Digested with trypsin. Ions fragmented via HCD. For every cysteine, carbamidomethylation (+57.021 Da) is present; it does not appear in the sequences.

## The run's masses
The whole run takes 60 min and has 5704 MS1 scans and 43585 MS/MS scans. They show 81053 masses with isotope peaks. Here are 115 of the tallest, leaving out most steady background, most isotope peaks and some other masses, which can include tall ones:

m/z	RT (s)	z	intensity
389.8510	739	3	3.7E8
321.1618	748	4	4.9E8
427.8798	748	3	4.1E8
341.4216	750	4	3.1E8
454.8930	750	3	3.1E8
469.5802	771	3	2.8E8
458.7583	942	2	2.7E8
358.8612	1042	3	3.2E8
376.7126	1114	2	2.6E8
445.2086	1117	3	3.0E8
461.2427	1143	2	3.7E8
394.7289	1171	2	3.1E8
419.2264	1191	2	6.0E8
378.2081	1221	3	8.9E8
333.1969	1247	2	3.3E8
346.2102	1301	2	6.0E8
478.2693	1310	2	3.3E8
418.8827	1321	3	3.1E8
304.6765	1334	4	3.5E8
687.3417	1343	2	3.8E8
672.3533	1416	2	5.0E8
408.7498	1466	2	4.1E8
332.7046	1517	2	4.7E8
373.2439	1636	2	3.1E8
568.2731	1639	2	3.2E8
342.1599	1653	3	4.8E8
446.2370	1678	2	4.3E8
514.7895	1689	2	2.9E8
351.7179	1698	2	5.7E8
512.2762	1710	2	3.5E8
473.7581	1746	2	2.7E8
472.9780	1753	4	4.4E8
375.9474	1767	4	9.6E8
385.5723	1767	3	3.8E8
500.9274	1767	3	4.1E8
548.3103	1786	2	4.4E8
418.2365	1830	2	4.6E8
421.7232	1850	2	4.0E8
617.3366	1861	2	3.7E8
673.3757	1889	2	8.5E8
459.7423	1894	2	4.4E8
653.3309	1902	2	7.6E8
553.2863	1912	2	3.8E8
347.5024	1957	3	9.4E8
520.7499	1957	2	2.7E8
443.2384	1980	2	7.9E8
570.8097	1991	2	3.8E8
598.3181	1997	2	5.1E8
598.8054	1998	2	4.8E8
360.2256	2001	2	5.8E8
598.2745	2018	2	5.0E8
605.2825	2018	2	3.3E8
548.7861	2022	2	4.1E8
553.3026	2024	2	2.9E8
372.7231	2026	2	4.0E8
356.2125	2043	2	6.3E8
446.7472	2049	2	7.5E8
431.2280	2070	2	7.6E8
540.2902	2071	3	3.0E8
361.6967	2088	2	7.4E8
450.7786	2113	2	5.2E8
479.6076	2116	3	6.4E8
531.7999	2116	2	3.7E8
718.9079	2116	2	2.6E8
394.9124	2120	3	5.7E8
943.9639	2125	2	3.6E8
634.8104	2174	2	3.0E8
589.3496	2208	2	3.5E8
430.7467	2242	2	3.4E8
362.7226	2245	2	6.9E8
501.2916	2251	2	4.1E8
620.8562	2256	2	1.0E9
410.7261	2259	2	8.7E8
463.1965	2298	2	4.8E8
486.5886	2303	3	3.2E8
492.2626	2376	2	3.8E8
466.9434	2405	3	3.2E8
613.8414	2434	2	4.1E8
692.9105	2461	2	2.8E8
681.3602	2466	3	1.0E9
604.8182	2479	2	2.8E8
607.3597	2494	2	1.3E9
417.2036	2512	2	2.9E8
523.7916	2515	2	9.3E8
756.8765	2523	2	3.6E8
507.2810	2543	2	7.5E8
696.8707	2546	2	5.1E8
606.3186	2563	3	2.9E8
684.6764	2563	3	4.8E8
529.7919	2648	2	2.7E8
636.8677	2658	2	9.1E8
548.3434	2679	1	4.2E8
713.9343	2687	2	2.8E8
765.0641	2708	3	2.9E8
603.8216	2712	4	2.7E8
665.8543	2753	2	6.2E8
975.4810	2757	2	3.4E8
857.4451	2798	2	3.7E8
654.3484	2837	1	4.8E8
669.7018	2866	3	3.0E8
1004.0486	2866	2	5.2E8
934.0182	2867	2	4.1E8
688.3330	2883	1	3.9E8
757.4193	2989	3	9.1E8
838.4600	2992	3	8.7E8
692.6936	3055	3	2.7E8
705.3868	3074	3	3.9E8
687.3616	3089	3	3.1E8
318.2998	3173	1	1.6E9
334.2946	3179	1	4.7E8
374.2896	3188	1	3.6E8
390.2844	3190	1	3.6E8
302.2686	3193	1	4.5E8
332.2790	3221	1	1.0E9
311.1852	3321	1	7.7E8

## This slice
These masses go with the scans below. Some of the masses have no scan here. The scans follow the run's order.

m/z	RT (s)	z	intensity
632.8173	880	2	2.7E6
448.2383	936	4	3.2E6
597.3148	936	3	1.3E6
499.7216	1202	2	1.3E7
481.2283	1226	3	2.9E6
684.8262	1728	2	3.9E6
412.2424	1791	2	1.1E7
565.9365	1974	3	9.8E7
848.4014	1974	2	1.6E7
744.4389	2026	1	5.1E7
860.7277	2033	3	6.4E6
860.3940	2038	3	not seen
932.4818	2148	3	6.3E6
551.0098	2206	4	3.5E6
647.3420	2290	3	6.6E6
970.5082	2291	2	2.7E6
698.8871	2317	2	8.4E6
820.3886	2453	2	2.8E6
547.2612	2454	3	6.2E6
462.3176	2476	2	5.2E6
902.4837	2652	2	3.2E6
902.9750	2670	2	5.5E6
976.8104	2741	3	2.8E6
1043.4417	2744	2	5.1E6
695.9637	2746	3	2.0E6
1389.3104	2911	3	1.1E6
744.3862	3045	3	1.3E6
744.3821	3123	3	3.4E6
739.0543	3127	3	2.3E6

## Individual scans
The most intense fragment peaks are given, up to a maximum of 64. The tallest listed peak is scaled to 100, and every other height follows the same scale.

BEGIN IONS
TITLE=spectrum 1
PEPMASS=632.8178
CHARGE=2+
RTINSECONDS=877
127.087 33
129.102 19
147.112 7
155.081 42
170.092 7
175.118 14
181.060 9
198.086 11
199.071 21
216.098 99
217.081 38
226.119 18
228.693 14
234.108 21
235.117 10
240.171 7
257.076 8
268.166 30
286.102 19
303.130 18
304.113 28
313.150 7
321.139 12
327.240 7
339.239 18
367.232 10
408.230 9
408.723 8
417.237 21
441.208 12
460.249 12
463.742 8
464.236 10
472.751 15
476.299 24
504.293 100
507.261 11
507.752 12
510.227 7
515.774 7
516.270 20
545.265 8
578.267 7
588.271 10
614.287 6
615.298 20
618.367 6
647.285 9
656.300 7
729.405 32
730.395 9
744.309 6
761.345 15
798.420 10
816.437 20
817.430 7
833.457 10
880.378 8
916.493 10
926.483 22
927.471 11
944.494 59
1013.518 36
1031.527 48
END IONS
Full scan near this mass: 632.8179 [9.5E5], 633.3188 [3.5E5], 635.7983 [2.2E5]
Peak assignments: a_2 at 127.087 | b_2 at 155.081 | y_2-18 at 216.098 | y_2-17 at 217.081 | internal PQ at 226.119 | y_2 at 234.108 | internal HP at 235.117 | a_3 at 240.171 | b_3 at 268.166 | y_3-18 at 303.130 | y_3-17 at 304.113 | internal PQS at 313.150 | y_3 at 321.139 | a_4 at 339.239 | b_4 at 367.232 | b_8^2+ at 408.723 | internal PQSQ at 441.208 | b_9-18^2+ at 463.742 | b_9-17^2+ at 464.236 | b_9^2+ at 472.751 | a_5 at 476.299 | b_5 at 504.293 | b_10-18^2+ at 507.261 | b_10-17^2+ at 507.752 | b_10^2+ at 516.270 | internal PQSQSQ at 656.300 | b_7 at 729.405 | y_7 at 761.345 | b_8-18 at 798.420 | b_8 at 816.437 | b_9-18 at 926.483 | b_9-17 at 927.471 | b_9 at 944.494 | b_10-18 at 1013.518 | b_10 at 1031.527
Likeliest peptide: GPLVHPQSQSQS (99%)

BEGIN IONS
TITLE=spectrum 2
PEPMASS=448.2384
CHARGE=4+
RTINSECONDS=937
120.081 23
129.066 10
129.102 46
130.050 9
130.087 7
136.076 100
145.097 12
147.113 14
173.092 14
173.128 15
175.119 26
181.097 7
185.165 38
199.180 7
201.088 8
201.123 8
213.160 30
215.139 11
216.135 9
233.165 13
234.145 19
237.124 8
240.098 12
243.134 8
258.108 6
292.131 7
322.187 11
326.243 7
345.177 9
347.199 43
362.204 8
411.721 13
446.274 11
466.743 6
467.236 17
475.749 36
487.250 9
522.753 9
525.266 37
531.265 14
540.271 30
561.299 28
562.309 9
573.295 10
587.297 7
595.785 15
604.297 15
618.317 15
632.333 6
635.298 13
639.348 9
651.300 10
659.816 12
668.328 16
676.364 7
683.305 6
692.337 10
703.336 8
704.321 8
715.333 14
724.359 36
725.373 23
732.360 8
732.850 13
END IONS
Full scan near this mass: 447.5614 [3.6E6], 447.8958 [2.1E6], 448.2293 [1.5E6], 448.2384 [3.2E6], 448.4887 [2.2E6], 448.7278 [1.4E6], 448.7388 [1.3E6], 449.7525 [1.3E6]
Peak assignments: y_1 at 175.119 | a_2 at 185.165 | b_2 at 213.160 | b_3 at 326.243 | y_5^2+ at 347.199 | y_6^2+ at 411.721 | y_7-18^2+ at 466.743 | y_7-17^2+ at 467.236 | y_7^2+ at 475.749 | y_8-18^2+ at 531.265 | y_8^2+ at 540.271 | y_9-17^2+ at 595.785 | y_9^2+ at 604.297 | y_10-17^2+ at 659.816 | y_10^2+ at 668.328 | y_5-17 at 676.364 | y_11^2+ at 732.850
Likeliest peptide: VLLEQQEQEPQHRR (99%)

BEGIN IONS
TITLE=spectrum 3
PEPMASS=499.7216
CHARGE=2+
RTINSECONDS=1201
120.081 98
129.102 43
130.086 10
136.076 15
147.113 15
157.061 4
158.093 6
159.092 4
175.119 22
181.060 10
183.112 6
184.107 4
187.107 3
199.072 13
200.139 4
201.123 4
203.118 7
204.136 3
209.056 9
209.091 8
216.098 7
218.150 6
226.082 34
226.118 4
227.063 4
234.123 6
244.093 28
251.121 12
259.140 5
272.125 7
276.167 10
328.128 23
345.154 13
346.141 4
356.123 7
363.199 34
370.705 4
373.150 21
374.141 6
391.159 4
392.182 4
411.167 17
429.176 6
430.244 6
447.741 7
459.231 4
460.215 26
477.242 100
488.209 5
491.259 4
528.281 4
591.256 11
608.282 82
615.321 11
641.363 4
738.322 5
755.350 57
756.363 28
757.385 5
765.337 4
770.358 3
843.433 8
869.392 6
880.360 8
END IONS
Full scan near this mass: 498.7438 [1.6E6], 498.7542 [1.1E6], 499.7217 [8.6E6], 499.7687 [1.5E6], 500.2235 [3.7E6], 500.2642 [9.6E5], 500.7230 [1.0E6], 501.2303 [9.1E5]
Peak assignments: F immonium at 120.081 | y_1-17 at 158.093 | y_1 at 175.119 | a_2 at 216.098 | b_2-18 at 226.082 | b_2 at 244.093 | y_2-17 at 259.140 | y_2 at 276.167 | y_3 at 363.199 | b_3-18 at 373.150 | b_3 at 391.159 | y_4-18 at 459.231 | y_4-17 at 460.215 | y_4 at 477.242 | y_5-17 at 591.256 | y_5 at 608.282 | y_6-17 at 738.322 | y_6 at 755.350 | y_7 at 869.392
Likeliest peptide: ENFMNSTR (99%)

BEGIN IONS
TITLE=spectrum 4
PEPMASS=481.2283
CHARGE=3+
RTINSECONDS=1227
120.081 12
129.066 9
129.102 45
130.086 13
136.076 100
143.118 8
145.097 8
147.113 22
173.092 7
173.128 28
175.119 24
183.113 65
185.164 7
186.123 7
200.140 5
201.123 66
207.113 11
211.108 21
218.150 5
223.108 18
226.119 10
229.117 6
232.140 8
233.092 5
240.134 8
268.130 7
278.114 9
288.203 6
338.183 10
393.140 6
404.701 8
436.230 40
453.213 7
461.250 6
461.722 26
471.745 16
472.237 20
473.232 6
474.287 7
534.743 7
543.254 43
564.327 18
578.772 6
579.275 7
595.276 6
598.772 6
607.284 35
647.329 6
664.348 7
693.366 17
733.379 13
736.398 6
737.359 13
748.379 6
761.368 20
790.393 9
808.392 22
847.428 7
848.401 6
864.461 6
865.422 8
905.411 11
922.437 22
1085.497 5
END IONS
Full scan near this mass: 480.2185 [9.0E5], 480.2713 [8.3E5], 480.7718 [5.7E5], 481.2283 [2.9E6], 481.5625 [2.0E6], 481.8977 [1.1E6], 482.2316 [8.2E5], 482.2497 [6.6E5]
Peak assignments: F immonium at 120.081 | internal GA at 129.066 | Y immonium at 136.076 | y_1 at 175.119 | internal KG at 186.123 | a_2 at 201.123 | b_2-18 at 211.108 | b_2 at 229.117 | y_2 at 232.140 | b_3-18 at 268.130 | internal YN at 278.114 | y_6-18^2+ at 338.183 | internal YND at 393.140 | y_7^2+ at 404.701 | y_4 at 436.230 | y_8-17^2+ at 453.213 | y_8^2+ at 461.722 | y_9-17^2+ at 534.743 | y_9^2+ at 543.254 | y_5 at 564.327 | y_10^2+ at 578.772 | y_10^2+ isotope at 579.275 | y_11-17^2+ at 598.772 | y_11^2+ at 607.284 | y_6 at 693.366 | y_7-18 at 790.393 | y_7 at 808.392 | y_8-17 at 905.411 | y_8 at 922.437 | y_9 at 1085.497
Likeliest peptide: EVGAYNDEKGFGR (99%)

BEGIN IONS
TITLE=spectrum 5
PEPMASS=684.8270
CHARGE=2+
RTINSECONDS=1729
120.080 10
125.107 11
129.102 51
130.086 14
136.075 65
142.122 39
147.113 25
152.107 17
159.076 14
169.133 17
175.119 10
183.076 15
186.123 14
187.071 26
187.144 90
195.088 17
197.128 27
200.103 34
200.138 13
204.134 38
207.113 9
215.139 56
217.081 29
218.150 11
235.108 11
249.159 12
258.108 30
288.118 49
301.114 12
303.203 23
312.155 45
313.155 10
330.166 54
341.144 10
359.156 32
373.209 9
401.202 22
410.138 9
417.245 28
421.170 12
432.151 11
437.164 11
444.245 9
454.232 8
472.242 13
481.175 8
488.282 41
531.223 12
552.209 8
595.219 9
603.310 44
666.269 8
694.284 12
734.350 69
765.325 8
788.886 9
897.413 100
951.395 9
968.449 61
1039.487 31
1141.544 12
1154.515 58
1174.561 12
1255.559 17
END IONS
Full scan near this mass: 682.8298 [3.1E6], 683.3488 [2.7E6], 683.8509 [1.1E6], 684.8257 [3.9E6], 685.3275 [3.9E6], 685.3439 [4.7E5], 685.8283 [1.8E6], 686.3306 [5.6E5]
Peak assignments: y_1-18 at 129.102 | y_1-17 at 130.086 | Y immonium at 136.075 | y_1 at 147.113 | internal DA-28 at 159.076 | y_2-18 at 186.123 | internal DA at 187.071 | a_2 at 187.144 | b_2-18 at 197.128 | y_2 at 204.134 | internal AY-28 at 207.113 | b_2 at 215.139 | internal TD at 217.081 | internal AY at 235.108 | internal DAA at 258.108 | internal TDA at 288.118 | internal DAN at 301.114 | y_3 at 303.203 | b_3-18 at 312.155 | b_3 at 330.166 | internal TDAA at 359.156 | a_4 at 373.209 | b_4 at 401.202 | internal YMD at 410.138 | y_4 at 417.245 | internal DAAY at 421.170 | internal MDAN at 432.151 | a_5 at 444.245 | b_5-18 at 454.232 | b_5 at 472.242 | internal AYMD at 481.175 | y_5 at 488.282 | y_6 at 603.310 | y_7 at 734.350 | y_8 at 897.413 | y_9 at 968.449 | y_10 at 1039.487 | y_11 at 1154.515 | y_12 at 1255.559
Likeliest peptide: LTDAAYMDANVGK (99%)

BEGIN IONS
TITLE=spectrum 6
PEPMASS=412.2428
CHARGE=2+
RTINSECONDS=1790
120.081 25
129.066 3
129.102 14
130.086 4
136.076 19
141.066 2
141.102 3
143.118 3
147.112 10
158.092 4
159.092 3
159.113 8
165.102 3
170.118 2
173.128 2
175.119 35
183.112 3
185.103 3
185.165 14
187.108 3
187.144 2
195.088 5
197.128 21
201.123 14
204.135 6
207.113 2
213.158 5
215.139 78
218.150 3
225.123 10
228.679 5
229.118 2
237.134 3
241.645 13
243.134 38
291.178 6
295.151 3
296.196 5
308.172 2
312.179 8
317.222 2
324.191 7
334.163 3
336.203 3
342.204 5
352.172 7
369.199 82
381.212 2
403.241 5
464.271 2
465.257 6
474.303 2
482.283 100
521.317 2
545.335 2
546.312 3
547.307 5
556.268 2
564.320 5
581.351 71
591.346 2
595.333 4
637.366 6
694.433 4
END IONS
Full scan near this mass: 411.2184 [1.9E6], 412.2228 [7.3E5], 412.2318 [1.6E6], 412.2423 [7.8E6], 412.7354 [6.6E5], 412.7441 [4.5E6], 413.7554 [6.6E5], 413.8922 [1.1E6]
Peak assignments: y_1-17 at 158.092 | y_1 at 175.119 | internal LV-28 at 185.165 | internal GH at 195.088 | internal LV at 213.158 | a_2 at 215.139 | b_2-18 at 225.123 | y_4^2+ at 241.645 | b_2 at 243.134 | y_5^2+ at 291.178 | y_2-17 at 295.151 | internal LGH at 308.172 | y_2 at 312.179 | b_3-18 at 324.191 | b_3 at 342.204 | y_3-17 at 352.172 | y_3 at 369.199 | prec-18^2+ at 403.241 | y_4-18 at 464.271 | y_4-17 at 465.257 | y_4 at 482.283 | y_5-17 at 564.320 | y_5 at 581.351 | y_6 at 694.433
Likeliest peptide: ELVLGHR (99%)

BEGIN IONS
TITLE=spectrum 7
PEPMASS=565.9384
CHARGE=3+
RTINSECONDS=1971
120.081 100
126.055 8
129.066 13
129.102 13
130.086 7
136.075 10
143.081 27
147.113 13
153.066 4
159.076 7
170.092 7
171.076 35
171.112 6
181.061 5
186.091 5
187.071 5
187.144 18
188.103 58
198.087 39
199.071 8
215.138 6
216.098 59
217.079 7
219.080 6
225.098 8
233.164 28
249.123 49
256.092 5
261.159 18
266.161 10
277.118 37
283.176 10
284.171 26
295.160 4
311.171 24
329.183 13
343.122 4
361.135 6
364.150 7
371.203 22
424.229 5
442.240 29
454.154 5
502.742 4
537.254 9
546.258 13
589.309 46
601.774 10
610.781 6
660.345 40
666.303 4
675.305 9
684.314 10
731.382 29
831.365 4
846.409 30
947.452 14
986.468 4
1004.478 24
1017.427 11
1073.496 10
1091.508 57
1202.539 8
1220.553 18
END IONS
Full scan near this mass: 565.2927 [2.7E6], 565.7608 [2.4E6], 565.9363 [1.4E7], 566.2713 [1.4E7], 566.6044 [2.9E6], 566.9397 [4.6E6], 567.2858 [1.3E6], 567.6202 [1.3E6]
Peak assignments: F immonium at 120.081 | y_1-18 at 129.102 | y_1-17 at 130.086 | internal AA at 143.081 | y_1 at 147.113 | internal GT at 159.076 | internal DA at 187.071 | internal TI-28 at 187.144 | a_2 at 188.103 | b_2-18 at 198.087 | b_2-17 at 199.071 | internal TI at 215.138 | b_2 at 216.098 | internal SH at 225.098 | internal IF-28 at 233.164 | internal FE-28 at 249.123 | internal IF at 261.159 | y_2-18 at 266.161 | internal FE at 277.118 | y_2 at 284.171 | y_5^2+ at 295.160 | b_3-18 at 311.171 | b_3 at 329.183 | internal SGTD at 361.135 | internal FES at 364.150 | y_3 at 371.203 | y_4-18 at 424.229 | y_4 at 442.240 | y_10^2+ at 502.742 | y_11-18^2+ at 537.254 | y_11^2+ at 546.258 | y_5 at 589.309 | y_12-18^2+ at 601.774 | y_12^2+ at 610.781 | y_6 at 660.345 | y_13^2+ at 684.314 | y_7 at 731.382 | y_8 at 846.409 | y_9 at 947.452 | y_10-18 at 986.468 | y_10 at 1004.478 | y_11-18 at 1073.496 | y_11 at 1091.508 | y_12-18 at 1202.539 | y_12 at 1220.553
Likeliest peptide: NTIFESGTDAAFASHK (99%)

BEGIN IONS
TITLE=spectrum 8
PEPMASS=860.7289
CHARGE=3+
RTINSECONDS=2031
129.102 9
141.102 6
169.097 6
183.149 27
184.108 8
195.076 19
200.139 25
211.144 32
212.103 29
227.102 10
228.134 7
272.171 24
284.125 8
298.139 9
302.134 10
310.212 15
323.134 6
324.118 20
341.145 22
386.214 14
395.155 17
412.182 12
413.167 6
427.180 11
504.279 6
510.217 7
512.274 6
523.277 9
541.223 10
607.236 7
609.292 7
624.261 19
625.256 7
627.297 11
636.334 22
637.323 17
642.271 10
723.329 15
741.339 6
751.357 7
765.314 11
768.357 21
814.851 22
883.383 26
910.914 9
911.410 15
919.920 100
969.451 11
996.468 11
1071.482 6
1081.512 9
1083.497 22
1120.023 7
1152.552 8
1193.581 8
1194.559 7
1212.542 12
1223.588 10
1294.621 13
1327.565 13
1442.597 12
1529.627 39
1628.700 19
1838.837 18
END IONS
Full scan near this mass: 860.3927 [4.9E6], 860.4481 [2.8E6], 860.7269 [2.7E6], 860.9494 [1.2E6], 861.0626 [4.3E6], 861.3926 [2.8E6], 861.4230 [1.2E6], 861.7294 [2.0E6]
Peak assignments: internal PI-28 at 183.149 | a_2 at 184.108 | b_2-17 at 195.076 | internal PI at 211.144 | b_2 at 212.103 | internal PE at 227.102 | y_2 at 272.171 | internal AET-18 at 284.125 | internal PEA at 298.139 | internal AET at 302.134 | internal VPI at 310.212 | b_3-18 at 323.134 | b_3-17 at 324.118 | b_3 at 341.145 | y_3 at 386.214 | b_4-17 at 395.155 | b_4 at 412.182 | internal PEAE at 427.180 | internal PIVSD at 512.274 | y_4 at 523.277 | b_5 at 541.223 | b_6-18 at 624.261 | internal PEAETV at 627.297 | b_6 at 642.271 | b_7-18 at 723.329 | b_7 at 741.339 | y_13^2+ at 765.314 | y_6 at 768.357 | y_14^2+ at 814.851 | y_7 at 883.383 | y_16-18^2+ at 910.914 | y_16-17^2+ at 911.410 | y_16^2+ at 919.920 | y_17^2+ at 969.451 | y_8 at 996.468 | y_9 at 1083.497 | y_20^2+ at 1120.023 | y_10 at 1212.542 | y_11 at 1327.565 | y_12 at 1442.597 | y_13 at 1529.627 | y_14 at 1628.700 | y_16 at 1838.837
Likeliest peptide: NPEAETVPIVSDDESIDMNHNPR as its M+1 isotope (99%)

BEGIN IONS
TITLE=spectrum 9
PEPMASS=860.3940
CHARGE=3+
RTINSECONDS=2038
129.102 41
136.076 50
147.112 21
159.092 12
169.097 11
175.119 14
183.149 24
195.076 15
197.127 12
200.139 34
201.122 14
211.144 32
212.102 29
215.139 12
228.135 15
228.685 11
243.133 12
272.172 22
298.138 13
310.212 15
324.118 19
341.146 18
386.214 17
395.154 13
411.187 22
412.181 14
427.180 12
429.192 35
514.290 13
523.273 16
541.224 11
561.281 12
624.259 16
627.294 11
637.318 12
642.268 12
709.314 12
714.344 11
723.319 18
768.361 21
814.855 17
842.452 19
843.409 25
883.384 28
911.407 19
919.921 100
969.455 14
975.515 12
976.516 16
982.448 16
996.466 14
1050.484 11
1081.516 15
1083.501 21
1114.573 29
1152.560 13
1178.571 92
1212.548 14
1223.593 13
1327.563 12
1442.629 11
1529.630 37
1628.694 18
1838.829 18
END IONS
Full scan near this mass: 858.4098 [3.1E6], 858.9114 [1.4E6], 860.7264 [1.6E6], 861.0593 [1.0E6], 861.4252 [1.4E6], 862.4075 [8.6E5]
Peak assignments: y_1 at 175.119 | internal PI-28 at 183.149 | b_2-17 at 195.076 | internal VP at 197.127 | internal TV at 201.122 | internal PI at 211.144 | b_2 at 212.102 | y_2 at 272.172 | internal PEA at 298.138 | internal VPI at 310.212 | b_3-17 at 324.118 | b_3 at 341.146 | y_3 at 386.214 | b_4-17 at 395.154 | b_4 at 412.181 | internal PEAE at 427.180 | y_4 at 523.273 | b_5 at 541.224 | b_6-18 at 624.259 | internal PEAETV at 627.294 | y_5 at 637.318 | b_6 at 642.268 | y_6 at 768.361 | y_14^2+ at 814.855 | y_7 at 883.384 | y_16-17^2+ at 911.407 | y_16^2+ at 919.921 | y_17^2+ at 969.455 | y_8 at 996.466 | y_9 at 1083.501 | y_10 at 1212.548 | y_11 at 1327.563 | y_13 at 1529.630 | y_14 at 1628.694 | y_16 at 1838.829
Likeliest peptide: NPEAETVPIVSDDESIDMNHNPR (99%)

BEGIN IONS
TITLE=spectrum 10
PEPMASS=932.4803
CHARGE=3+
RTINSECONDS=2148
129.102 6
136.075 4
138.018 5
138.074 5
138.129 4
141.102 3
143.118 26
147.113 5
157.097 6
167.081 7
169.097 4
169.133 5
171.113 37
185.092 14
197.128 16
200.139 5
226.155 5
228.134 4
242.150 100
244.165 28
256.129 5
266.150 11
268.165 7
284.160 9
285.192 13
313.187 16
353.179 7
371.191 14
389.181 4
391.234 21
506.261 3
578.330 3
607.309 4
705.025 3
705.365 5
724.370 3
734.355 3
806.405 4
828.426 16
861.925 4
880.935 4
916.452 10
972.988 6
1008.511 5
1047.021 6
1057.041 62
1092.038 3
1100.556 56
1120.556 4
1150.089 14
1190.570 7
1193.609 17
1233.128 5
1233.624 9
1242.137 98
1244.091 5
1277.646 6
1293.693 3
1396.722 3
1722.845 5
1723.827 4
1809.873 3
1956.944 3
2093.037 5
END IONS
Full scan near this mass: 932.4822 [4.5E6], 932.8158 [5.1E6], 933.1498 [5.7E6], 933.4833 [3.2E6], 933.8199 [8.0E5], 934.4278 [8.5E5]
Peak assignments: no assignments
Likeliest peptide: no confident match

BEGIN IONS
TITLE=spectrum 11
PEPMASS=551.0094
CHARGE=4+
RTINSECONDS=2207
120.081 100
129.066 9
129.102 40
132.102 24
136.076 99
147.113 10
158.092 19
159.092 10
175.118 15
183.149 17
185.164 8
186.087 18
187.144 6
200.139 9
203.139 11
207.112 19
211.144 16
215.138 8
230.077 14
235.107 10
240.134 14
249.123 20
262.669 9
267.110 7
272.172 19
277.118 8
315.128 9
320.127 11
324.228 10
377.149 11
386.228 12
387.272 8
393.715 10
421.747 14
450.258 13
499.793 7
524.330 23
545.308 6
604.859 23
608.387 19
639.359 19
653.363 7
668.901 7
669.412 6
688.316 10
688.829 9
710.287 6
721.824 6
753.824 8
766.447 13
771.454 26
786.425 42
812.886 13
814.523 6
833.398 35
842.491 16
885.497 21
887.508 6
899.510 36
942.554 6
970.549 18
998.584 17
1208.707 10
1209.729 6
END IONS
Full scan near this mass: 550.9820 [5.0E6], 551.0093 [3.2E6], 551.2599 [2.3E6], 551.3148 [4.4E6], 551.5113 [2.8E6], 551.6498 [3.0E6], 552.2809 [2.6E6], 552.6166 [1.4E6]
Peak assignments: F immonium at 120.081 | y_1-18 at 129.102 | Y immonium at 136.076 | y_1 at 147.113 | a_2 at 207.112 | b_2 at 235.107 | y_4^2+ at 240.134 | y_13^2+ at 812.886
Likeliest peptide: YADNLPFEHHFDVHFGQK (30%)

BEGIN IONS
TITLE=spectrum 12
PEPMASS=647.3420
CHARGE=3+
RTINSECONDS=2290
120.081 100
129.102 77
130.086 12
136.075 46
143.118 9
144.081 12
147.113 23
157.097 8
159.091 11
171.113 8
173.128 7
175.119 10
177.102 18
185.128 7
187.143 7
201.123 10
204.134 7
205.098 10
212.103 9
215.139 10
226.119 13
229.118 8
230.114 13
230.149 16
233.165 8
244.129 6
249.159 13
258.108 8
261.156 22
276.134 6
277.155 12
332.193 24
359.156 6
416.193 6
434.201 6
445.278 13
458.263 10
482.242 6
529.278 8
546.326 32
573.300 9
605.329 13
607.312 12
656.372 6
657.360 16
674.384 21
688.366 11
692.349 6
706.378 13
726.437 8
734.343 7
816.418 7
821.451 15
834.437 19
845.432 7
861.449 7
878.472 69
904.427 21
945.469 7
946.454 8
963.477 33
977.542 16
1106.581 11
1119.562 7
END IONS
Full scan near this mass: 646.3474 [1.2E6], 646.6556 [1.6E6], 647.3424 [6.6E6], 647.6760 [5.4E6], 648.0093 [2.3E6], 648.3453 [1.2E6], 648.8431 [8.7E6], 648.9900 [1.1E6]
Peak assignments: F immonium at 120.081 | y_1-18 at 129.102 | y_1-17 at 130.086 | y_1 at 147.113 | internal VG at 157.097 | internal GF-28 at 177.102 | internal LA at 185.128 | internal TL-28 at 187.143 | internal ID-28 at 201.123 | internal GF at 205.098 | internal TQ-18 at 212.103 | internal TL at 215.139 | internal ID at 229.118 | internal TQ at 230.114 | b_2 at 230.149 | y_2-17 at 244.129 | internal QE at 258.108 | y_2 at 261.156 | internal FQ at 276.134 | y_3 at 332.193 | internal TQE at 359.156 | internal GFQT at 434.201 | y_4 at 445.278 | b_4 at 458.263 | b_8^2+ at 482.242 | y_5 at 546.326 | b_5 at 605.329 | y_6-18 at 656.372 | y_6-17 at 657.360 | y_6 at 674.384 | b_6-18 at 688.366 | b_6 at 706.378 | b_7-18 at 816.418 | y_7 at 821.451 | b_7 at 834.437 | y_8-17 at 861.449 | y_8 at 878.472 | b_8-18 at 945.469 | b_8-17 at 946.454 | b_8 at 963.477 | y_9 at 977.542 | y_10 at 1106.581 | b_10 at 1119.562
Likeliest peptide: TKIDFTQEVGFQTLANK (99%)

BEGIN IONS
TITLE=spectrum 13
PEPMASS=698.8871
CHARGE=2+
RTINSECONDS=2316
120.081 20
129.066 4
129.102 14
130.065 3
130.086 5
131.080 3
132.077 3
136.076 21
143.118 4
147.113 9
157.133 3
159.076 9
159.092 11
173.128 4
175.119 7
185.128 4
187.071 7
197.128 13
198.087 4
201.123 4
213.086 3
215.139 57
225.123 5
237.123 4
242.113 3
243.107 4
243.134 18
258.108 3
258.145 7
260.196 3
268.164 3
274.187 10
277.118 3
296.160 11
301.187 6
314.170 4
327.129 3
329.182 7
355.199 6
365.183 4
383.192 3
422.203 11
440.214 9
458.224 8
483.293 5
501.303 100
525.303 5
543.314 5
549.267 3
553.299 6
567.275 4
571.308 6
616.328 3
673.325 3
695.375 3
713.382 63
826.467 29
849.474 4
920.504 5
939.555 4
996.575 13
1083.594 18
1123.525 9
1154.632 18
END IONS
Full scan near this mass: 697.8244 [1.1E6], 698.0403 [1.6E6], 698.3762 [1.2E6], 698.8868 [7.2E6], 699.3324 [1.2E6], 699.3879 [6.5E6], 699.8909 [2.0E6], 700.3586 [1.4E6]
Peak assignments: y_1-18 at 129.102 | y_1-17 at 130.086 | internal AS-28 at 131.080 | y_1 at 147.113 | internal IA-28 at 157.133 | internal AS at 159.076 | internal SL-28 at 173.128 | internal IA at 185.128 | internal SL at 201.123 | internal PD at 213.086 | a_2 at 215.139 | b_2-18 at 225.123 | internal PGS at 242.113 | b_2 at 243.134 | internal SGI at 258.145 | y_2 at 260.196 | b_3-18 at 296.160 | b_3 at 314.170 | internal IASG at 329.182 | internal PGSL at 355.199 | b_4-18 at 383.192 | b_5-18 at 440.214 | b_5 at 458.224 | y_5-18 at 483.293 | y_5 at 501.303 | a_6 at 543.314 | b_6-18 at 553.299 | internal PDPGSL at 567.275 | b_6 at 571.308 | y_6 at 616.328 | y_7-18 at 695.375 | y_7 at 713.382 | y_8 at 826.467 | y_9 at 939.555 | y_10 at 996.575 | y_11 at 1083.594 | y_12 at 1154.632
Likeliest peptide: EIASGIIPDPGSLK (99%)

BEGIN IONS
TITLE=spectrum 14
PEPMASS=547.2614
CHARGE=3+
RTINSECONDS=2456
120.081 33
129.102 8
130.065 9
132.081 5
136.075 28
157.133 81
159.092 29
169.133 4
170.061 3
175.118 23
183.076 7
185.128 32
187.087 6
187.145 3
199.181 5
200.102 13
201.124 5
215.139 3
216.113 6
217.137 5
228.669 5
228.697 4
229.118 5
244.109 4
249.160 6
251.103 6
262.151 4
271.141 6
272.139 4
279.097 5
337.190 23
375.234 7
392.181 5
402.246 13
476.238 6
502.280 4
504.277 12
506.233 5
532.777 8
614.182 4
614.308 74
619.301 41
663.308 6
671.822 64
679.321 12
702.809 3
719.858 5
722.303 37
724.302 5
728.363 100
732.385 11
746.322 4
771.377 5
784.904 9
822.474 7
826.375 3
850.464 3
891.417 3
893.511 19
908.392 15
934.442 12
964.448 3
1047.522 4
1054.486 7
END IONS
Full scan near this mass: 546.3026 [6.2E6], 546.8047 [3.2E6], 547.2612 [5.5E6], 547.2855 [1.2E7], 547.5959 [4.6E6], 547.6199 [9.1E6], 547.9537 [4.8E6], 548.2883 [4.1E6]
Peak assignments: F immonium at 120.081 | W immonium at 159.092 | y_1 at 175.118 | y_2 at 262.151 | y_3 at 375.234 | y_4 at 504.277 | b_4 at 506.233 | y_5 at 619.301 | b_6 at 722.303 | y_6 at 732.385 | b_7 at 908.392
Likeliest peptide: RFSDTDWLDEISR (99%)

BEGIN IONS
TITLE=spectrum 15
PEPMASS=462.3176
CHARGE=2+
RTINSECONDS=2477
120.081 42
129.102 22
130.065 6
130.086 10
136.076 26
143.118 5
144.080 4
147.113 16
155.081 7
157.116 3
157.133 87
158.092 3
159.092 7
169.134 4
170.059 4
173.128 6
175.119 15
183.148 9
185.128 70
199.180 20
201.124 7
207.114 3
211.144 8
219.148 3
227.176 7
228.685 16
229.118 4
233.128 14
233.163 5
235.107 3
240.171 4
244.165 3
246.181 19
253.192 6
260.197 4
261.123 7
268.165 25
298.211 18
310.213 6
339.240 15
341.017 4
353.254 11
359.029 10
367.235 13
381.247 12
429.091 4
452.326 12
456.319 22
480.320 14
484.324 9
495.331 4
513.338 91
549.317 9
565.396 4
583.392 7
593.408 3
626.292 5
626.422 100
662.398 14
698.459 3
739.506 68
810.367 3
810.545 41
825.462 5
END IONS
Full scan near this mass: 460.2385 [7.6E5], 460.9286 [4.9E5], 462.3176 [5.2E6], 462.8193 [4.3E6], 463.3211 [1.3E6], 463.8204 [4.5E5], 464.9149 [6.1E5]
Peak assignments: y_1-18 at 129.102 | y_1-17 at 130.086 | y_1 at 147.113 | internal GP at 155.081 | a_2 at 157.133 | internal PL-28 at 183.148 | b_2 at 185.128 | internal IL-28 at 199.180 | internal PL at 211.144 | internal IL at 227.176 | y_2 at 246.181 | internal LGP at 268.165 | b_3 at 298.211 | internal PLV at 310.213 | internal GPLV at 367.235 | internal ILGP at 381.247 | y_4 at 456.319 | y_5 at 513.338 | y_6 at 626.422 | y_7 at 739.506 | y_8 at 810.545
Likeliest peptide: LAILGPLVK (98%)

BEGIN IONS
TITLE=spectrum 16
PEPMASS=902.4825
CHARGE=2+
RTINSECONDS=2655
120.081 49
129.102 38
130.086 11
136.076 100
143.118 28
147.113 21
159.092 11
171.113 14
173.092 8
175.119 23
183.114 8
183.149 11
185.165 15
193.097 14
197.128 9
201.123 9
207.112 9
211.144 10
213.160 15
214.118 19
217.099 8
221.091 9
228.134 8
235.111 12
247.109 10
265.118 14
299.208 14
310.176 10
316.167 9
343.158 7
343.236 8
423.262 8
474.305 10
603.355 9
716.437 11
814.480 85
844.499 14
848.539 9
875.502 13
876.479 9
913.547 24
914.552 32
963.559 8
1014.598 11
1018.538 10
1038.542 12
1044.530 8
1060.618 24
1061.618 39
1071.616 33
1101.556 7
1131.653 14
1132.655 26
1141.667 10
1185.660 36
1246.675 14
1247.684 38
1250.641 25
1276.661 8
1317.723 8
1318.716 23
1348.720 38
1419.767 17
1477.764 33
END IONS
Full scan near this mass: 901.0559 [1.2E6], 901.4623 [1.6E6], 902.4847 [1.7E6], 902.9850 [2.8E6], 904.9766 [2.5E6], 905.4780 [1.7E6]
Peak assignments: a_2 at 129.102 | Y immonium at 136.076 | y_1 at 175.119 | b_3 at 214.118 | internal GGL at 228.134 | y_4 at 474.305 | y_5 at 603.355 | y_6 at 716.437 | y_7 at 844.499 | y_9 at 1014.598 | y_10 at 1071.616 | y_11 at 1185.660 | y_12 at 1348.720 | y_13 at 1477.764
Likeliest peptide: GVGIEYNGGLQLESVLR (99%)

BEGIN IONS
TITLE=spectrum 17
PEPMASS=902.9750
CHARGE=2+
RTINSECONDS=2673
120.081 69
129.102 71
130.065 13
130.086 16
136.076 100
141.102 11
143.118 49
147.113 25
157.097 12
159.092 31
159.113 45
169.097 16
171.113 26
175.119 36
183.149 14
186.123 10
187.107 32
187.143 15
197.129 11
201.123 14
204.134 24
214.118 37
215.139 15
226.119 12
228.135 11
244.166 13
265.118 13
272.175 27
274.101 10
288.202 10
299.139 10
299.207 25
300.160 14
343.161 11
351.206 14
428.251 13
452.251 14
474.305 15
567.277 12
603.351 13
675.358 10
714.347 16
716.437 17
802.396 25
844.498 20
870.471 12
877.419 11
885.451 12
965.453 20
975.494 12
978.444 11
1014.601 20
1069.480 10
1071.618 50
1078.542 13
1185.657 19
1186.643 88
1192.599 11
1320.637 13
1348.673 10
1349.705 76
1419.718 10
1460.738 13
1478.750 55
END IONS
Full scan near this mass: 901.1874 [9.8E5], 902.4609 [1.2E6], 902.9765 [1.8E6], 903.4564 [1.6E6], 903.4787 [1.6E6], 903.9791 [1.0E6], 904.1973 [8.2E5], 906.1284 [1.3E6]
Against scan 16, the neutral mass is about 0.99 Da heavier. Recurring here: that scan's b_3, y_1, y_4, y_5, y_6, y_7, y_9 and y_10. Shifted by that mass: scan 16's y_11 to 1186.643, y_12 to 1349.705, y_13 to 1478.750.
Peak assignments: a_2 at 129.102 | Y immonium at 136.076 | internal GI-28 at 143.118 | b_2 at 157.097 | internal SV-28 at 159.113 | internal SV-18 at 169.097 | internal GI at 171.113 | y_1 at 175.119 | a_3 at 186.123 | internal SV at 187.107 | b_3 at 214.118 | internal GGL at 228.135 | y_2 at 288.202 | internal N[Deamidated]GGL at 343.161 | y_4 at 474.305 | y_5 at 603.351 | y_12^2+ at 675.358 | y_6 at 716.437 | y_7 at 844.498 | y_9 at 1014.601 | y_10 at 1071.618 | y_11 at 1186.643 | y_12 at 1349.705 | y_13-18 at 1460.738 | y_13 at 1478.750
Likeliest peptide: GVGIEYN[Deamidated]GGLQLESVLR (99%)

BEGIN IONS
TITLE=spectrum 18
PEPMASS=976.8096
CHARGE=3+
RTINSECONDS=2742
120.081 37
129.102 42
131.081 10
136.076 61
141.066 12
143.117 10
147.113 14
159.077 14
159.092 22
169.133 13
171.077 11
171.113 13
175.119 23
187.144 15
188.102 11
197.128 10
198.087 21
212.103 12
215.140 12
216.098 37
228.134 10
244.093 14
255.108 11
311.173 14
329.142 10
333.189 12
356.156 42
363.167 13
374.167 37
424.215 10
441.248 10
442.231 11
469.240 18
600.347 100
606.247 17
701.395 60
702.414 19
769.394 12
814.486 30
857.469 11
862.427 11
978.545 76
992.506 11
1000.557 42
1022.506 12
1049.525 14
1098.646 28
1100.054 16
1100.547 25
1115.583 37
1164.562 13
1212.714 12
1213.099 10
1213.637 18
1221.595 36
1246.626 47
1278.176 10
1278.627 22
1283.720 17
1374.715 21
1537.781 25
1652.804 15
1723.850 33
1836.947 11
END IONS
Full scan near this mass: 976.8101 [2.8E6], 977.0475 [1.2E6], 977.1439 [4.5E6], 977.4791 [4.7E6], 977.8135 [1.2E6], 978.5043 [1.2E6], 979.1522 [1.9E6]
Peak assignments: F immonium at 120.081 | a_2 at 131.081 | Y immonium at 136.076 | b_2-18 at 141.066 | internal GL-28 at 143.117 | b_2 at 159.077 | W immonium at 159.092 | internal GL at 171.113 | y_1 at 175.119 | internal TI-28 at 187.144 | internal TN-28 at 188.102 | internal TI-18 at 197.128 | internal TN-18 at 198.087 | internal TI at 215.140 | internal TN at 216.098 | internal IN at 228.134 | internal NE at 244.093 | b_3-18 at 255.108 | y_3 at 333.189 | b_4-18 at 356.156 | internal TNF at 363.167 | b_4 at 374.167 | b_5-18 at 469.240 | y_6 at 600.347 | y_7 at 701.395 | y_13^2+ at 769.394 | y_8 at 814.486 | y_15^2+ at 862.427 | y_17^2+ at 992.506 | y_9 at 1000.557 | y_18^2+ at 1049.525 | y_19^2+ at 1100.054 | y_19^2+ isotope at 1100.547 | y_10 at 1115.583 | y_20^2+ at 1164.562 | y_21^2+ at 1221.595 | y_11 at 1246.626 | y_12 at 1374.715 | y_13 at 1537.781 | y_14 at 1652.804 | y_15 at 1723.850 | y_16 at 1836.947
Likeliest peptide: GTNTINETNFIADYKMDWLTPGLSAR (99%)

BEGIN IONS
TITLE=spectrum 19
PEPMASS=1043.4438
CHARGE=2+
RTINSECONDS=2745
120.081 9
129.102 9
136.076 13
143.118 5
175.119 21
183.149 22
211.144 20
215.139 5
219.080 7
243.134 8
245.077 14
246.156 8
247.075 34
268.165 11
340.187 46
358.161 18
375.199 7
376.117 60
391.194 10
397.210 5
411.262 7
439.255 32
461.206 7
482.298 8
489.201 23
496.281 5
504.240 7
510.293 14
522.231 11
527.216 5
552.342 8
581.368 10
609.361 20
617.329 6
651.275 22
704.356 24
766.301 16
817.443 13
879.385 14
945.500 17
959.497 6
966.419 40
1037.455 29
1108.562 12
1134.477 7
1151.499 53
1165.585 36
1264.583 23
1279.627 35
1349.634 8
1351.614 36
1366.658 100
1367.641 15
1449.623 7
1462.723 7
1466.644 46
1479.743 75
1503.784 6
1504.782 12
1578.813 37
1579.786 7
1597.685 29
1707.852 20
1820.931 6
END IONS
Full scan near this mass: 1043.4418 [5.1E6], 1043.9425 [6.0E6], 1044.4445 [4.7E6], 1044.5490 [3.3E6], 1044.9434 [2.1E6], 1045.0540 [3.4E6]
Peak assignments: y_1 at 175.119 | a_2 at 219.080 | b_2 at 247.075 | internal DEL at 358.161 | b_3 at 376.117 | y_3 at 391.194 | a_4 at 461.206 | b_4 at 489.201 | y_4 at 522.231 | y_5 at 651.275 | y_6 at 766.301 | y_7 at 879.385 | y_8 at 966.419 | y_9 at 1037.455 | y_10-17 at 1134.477 | y_10 at 1151.499 | y_11 at 1264.583 | y_12 at 1351.614 | y_13-17 at 1449.623 | y_13 at 1466.644 | y_14 at 1597.685
Likeliest peptide: MDELMDSLNASLDEMSER (99%)

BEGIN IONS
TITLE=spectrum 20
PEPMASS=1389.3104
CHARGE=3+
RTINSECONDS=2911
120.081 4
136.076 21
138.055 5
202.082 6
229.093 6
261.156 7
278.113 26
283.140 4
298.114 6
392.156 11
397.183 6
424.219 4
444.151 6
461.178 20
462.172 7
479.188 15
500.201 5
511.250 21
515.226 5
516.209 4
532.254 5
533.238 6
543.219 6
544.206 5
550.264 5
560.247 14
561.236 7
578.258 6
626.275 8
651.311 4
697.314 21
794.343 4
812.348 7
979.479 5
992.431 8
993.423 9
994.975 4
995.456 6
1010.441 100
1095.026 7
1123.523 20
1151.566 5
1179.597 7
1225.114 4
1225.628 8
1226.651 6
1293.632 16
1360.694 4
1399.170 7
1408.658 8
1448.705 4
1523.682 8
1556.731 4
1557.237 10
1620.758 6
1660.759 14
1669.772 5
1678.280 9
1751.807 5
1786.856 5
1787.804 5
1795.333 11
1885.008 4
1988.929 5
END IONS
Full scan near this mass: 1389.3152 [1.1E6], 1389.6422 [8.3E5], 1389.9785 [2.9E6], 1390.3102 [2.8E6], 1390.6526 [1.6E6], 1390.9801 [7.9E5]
Peak assignments: F immonium at 120.081 | Y immonium at 136.076 | internal NS at 202.082 | internal NN at 229.093 | y_2 at 261.156 | b_2 at 278.113 | b_3 at 392.156 | y_3 at 424.219 | b_4-18 at 461.178 | b_4 at 479.188 | internal PTDAD at 500.201 | y_4 at 511.250 | a_5 at 550.264 | b_5-18 at 560.247 | b_5-17 at 561.236 | b_5 at 578.258 | y_5 at 626.275 | y_6 at 697.314 | b_7-18 at 794.343 | b_7 at 812.348 | y_9-18 at 992.431 | y_9-17 at 993.423 | y_9 at 1010.441 | y_20^2+ at 1095.026 | y_10 at 1123.523 | y_21^2+ at 1151.566 | y_12 at 1293.632 | y_25^2+ at 1399.170 | y_13 at 1408.658 | y_26^2+ at 1448.705 | y_14 at 1523.682 | y_28^2+ at 1556.731 | y_28^2+ isotope at 1557.237 | y_30^2+ at 1620.758 | y_15 at 1660.759 | y_18 at 1988.929
Likeliest peptide: YNNSVSFNGATDVSNFFLSLSQIHDDGIIPTDADSYNK (99%)

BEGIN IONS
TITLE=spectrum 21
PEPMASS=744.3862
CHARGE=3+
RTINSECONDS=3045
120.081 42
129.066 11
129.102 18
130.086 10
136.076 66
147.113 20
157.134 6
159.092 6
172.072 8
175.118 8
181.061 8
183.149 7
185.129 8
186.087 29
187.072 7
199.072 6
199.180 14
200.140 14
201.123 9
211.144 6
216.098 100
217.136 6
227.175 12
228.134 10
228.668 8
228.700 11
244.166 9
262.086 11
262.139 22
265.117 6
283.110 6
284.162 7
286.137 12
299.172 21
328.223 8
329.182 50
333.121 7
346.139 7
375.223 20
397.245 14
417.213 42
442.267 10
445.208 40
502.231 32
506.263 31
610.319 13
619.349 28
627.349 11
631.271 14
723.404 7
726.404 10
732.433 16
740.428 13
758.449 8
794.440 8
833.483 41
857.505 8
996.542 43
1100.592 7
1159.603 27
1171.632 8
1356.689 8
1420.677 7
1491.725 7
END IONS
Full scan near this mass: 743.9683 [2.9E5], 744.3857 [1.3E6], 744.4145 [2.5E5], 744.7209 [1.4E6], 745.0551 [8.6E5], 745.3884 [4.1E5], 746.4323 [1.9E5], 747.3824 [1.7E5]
Peak assignments: y_1-18 at 129.102 | y_1-17 at 130.086 | Y immonium at 136.076 | y_1 at 147.113 | internal IA-28 at 157.134 | internal IA at 185.129 | internal AN at 186.087 | b_2-17 at 199.072 | internal LI-28 at 199.180 | internal NL-28 at 200.140 | b_2 at 216.098 | internal LI at 227.175 | internal NL at 228.134 | internal NM[Oxidation] at 262.086 | y_2 at 262.139 | internal YT at 265.117 | internal IAN at 299.172 | internal TLL at 328.223 | b_3 at 329.182 | internal ANM[Oxidation] at 333.121 | y_3 at 375.223 | b_4 at 442.267 | y_4 at 506.263 | b_6-17 at 610.319 | y_5 at 619.349 | b_6 at 627.349 | b_7-17 at 723.404 | y_6 at 732.433 | b_7 at 740.428 | b_8-17 at 794.440 | y_7 at 833.483 | y_8 at 996.542 | y_9 at 1159.603 | y_11-64 at 1356.689 | y_11 at 1420.677 | y_12 at 1491.725
Likeliest peptide: TNLIANIANM[Oxidation]YYTLLMLDK (99%)

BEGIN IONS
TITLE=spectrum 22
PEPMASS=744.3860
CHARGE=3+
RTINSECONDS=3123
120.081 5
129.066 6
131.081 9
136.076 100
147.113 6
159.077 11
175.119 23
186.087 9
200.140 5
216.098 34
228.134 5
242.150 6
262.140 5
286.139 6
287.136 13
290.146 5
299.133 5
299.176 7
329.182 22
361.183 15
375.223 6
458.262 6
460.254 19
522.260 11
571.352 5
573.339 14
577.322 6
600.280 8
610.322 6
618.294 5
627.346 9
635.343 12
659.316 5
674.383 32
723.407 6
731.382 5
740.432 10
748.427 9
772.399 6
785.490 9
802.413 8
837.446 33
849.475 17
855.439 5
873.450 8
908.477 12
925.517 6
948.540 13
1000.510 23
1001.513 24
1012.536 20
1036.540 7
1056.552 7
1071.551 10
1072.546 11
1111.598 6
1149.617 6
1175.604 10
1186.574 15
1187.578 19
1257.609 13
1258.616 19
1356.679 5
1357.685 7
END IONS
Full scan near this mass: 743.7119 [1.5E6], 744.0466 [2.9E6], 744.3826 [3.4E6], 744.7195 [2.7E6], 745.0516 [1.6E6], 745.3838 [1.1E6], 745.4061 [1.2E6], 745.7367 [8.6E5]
Same precursor as scan 21. A modification may sit on another residue here, which would move the fragments between the two sites. Recurring here: scan 21's b_2, b_3, b_6, b_7, y_1, y_2 and y_3.
Peak assignments: Y immonium at 136.076 | y_1 at 147.113 | b_2 at 216.098 | y_2 at 262.140 | b_3 at 329.182 | y_3 at 375.223 | y_4-64 at 458.262 | y_4 at 522.260 | b_6-17 at 610.322 | b_6 at 627.346 | y_5 at 635.343 | b_7-17 at 723.407 | b_7 at 740.432 | y_6 at 748.427 | y_7 at 849.475 | b_9-17 at 908.477 | b_9 at 925.517 | y_8-64 at 948.540 | y_8 at 1012.536 | b_10 at 1056.552 | y_9-64 at 1111.598 | y_9 at 1175.604 | y_11-64 at 1356.679 | y_11-64 isotope at 1357.685
Likeliest peptide: TNLIANIANMYYTLLM[Oxidation]LDK (99%)

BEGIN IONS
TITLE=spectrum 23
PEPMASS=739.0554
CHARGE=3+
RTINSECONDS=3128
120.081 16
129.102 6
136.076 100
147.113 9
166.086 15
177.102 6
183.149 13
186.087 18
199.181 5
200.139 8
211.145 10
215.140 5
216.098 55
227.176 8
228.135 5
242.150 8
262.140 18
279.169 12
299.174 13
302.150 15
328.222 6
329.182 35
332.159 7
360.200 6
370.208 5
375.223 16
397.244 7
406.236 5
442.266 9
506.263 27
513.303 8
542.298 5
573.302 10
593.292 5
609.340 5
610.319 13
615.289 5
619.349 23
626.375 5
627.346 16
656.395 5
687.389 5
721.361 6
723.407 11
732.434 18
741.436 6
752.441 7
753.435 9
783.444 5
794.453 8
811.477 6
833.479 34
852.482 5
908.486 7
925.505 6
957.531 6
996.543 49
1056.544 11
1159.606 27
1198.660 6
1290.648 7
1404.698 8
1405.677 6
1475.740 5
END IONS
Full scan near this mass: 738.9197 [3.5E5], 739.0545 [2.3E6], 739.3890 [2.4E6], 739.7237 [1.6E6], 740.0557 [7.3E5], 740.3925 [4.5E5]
Relative to scan 22, this peptide measures about 15.99 Da lighter. The peaks in common include scan 22's b_2, b_3, b_6, b_9, b_10, y_1, y_2 and y_3. Moved by the same mass: that scan's y_4 to 506.263, y_5 to 619.349, y_6 to 732.434, y_7 to 833.479, y_8 to 996.543.
Peak assignments: y_1-18 at 129.102 | Y immonium at 136.076 | y_1 at 147.113 | internal AN at 186.087 | internal LI-28 at 199.181 | internal NL-28 at 200.139 | internal TL at 215.140 | b_2 at 216.098 | internal LI at 227.176 | internal NL at 228.135 | y_2 at 262.140 | internal TLL at 328.222 | b_3 at 329.182 | internal ANIA at 370.208 | y_3 at 375.223 | b_4 at 442.266 | y_4 at 506.263 | b_5 at 513.303 | b_6-18 at 609.340 | b_6-17 at 610.319 | y_5 at 619.349 | b_6 at 627.346 | b_7-17 at 723.407 | y_6 at 732.434 | y_7 at 833.479 | b_9-17 at 908.486 | b_9 at 925.505 | y_8 at 996.543 | b_10 at 1056.544 | y_9 at 1159.606 | y_10 at 1290.648 | y_11 at 1404.698
Likeliest peptide: TNLIANIANMYYTLLMLDK (99%)

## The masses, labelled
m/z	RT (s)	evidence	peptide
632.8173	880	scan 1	GPLVHPQSQSQS
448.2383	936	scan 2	VLLEQQEQEPQHRR
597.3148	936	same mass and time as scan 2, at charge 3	VLLEQQEQEPQHRR
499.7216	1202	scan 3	ENFMNSTR
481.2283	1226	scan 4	EVGAYNDEKGFGR
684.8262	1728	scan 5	LTDAAYMDANVGK
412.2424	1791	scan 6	ELVLGHR
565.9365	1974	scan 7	NTIFESGTDAAFASHK
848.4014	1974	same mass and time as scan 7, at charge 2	NTIFESGTDAAFASHK
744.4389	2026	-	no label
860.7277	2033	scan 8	NPEAETVPIVSDDESIDMNHNPR as its M+1 isotope
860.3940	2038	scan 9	NPEAETVPIVSDDESIDMNHNPR
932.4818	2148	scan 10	no label
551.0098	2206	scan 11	YADNLPFEHHFDVHFGQK (only a guess)
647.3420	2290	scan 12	TKIDFTQEVGFQTLANK
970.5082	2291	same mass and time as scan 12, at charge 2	TKIDFTQEVGFQTLANK
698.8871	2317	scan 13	EIASGIIPDPGSLK
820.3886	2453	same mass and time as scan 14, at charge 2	RFSDTDWLDEISR
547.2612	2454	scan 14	RFSDTDWLDEISR
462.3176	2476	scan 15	LAILGPLVK
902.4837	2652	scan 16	GVGIEYNGGLQLESVLR
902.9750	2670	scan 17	GVGIEYN[Deamidated]GGLQLESVLR
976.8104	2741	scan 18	GTNTINETNFIADYKMDWLTPGLSAR
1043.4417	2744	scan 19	MDELMDSLNASLDEMSER
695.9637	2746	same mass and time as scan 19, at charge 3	MDELMDSLNASLDEMSER
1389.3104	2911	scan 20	YNNSVSFNGATDVSNFFLSLSQIHDDGIIPTDADSYNK
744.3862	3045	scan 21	TNLIANIANM[Oxidation]YYTLLMLDK
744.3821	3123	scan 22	TNLIANIANMYYTLLM[Oxidation]LDK
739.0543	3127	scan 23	TNLIANIANMYYTLLMLDK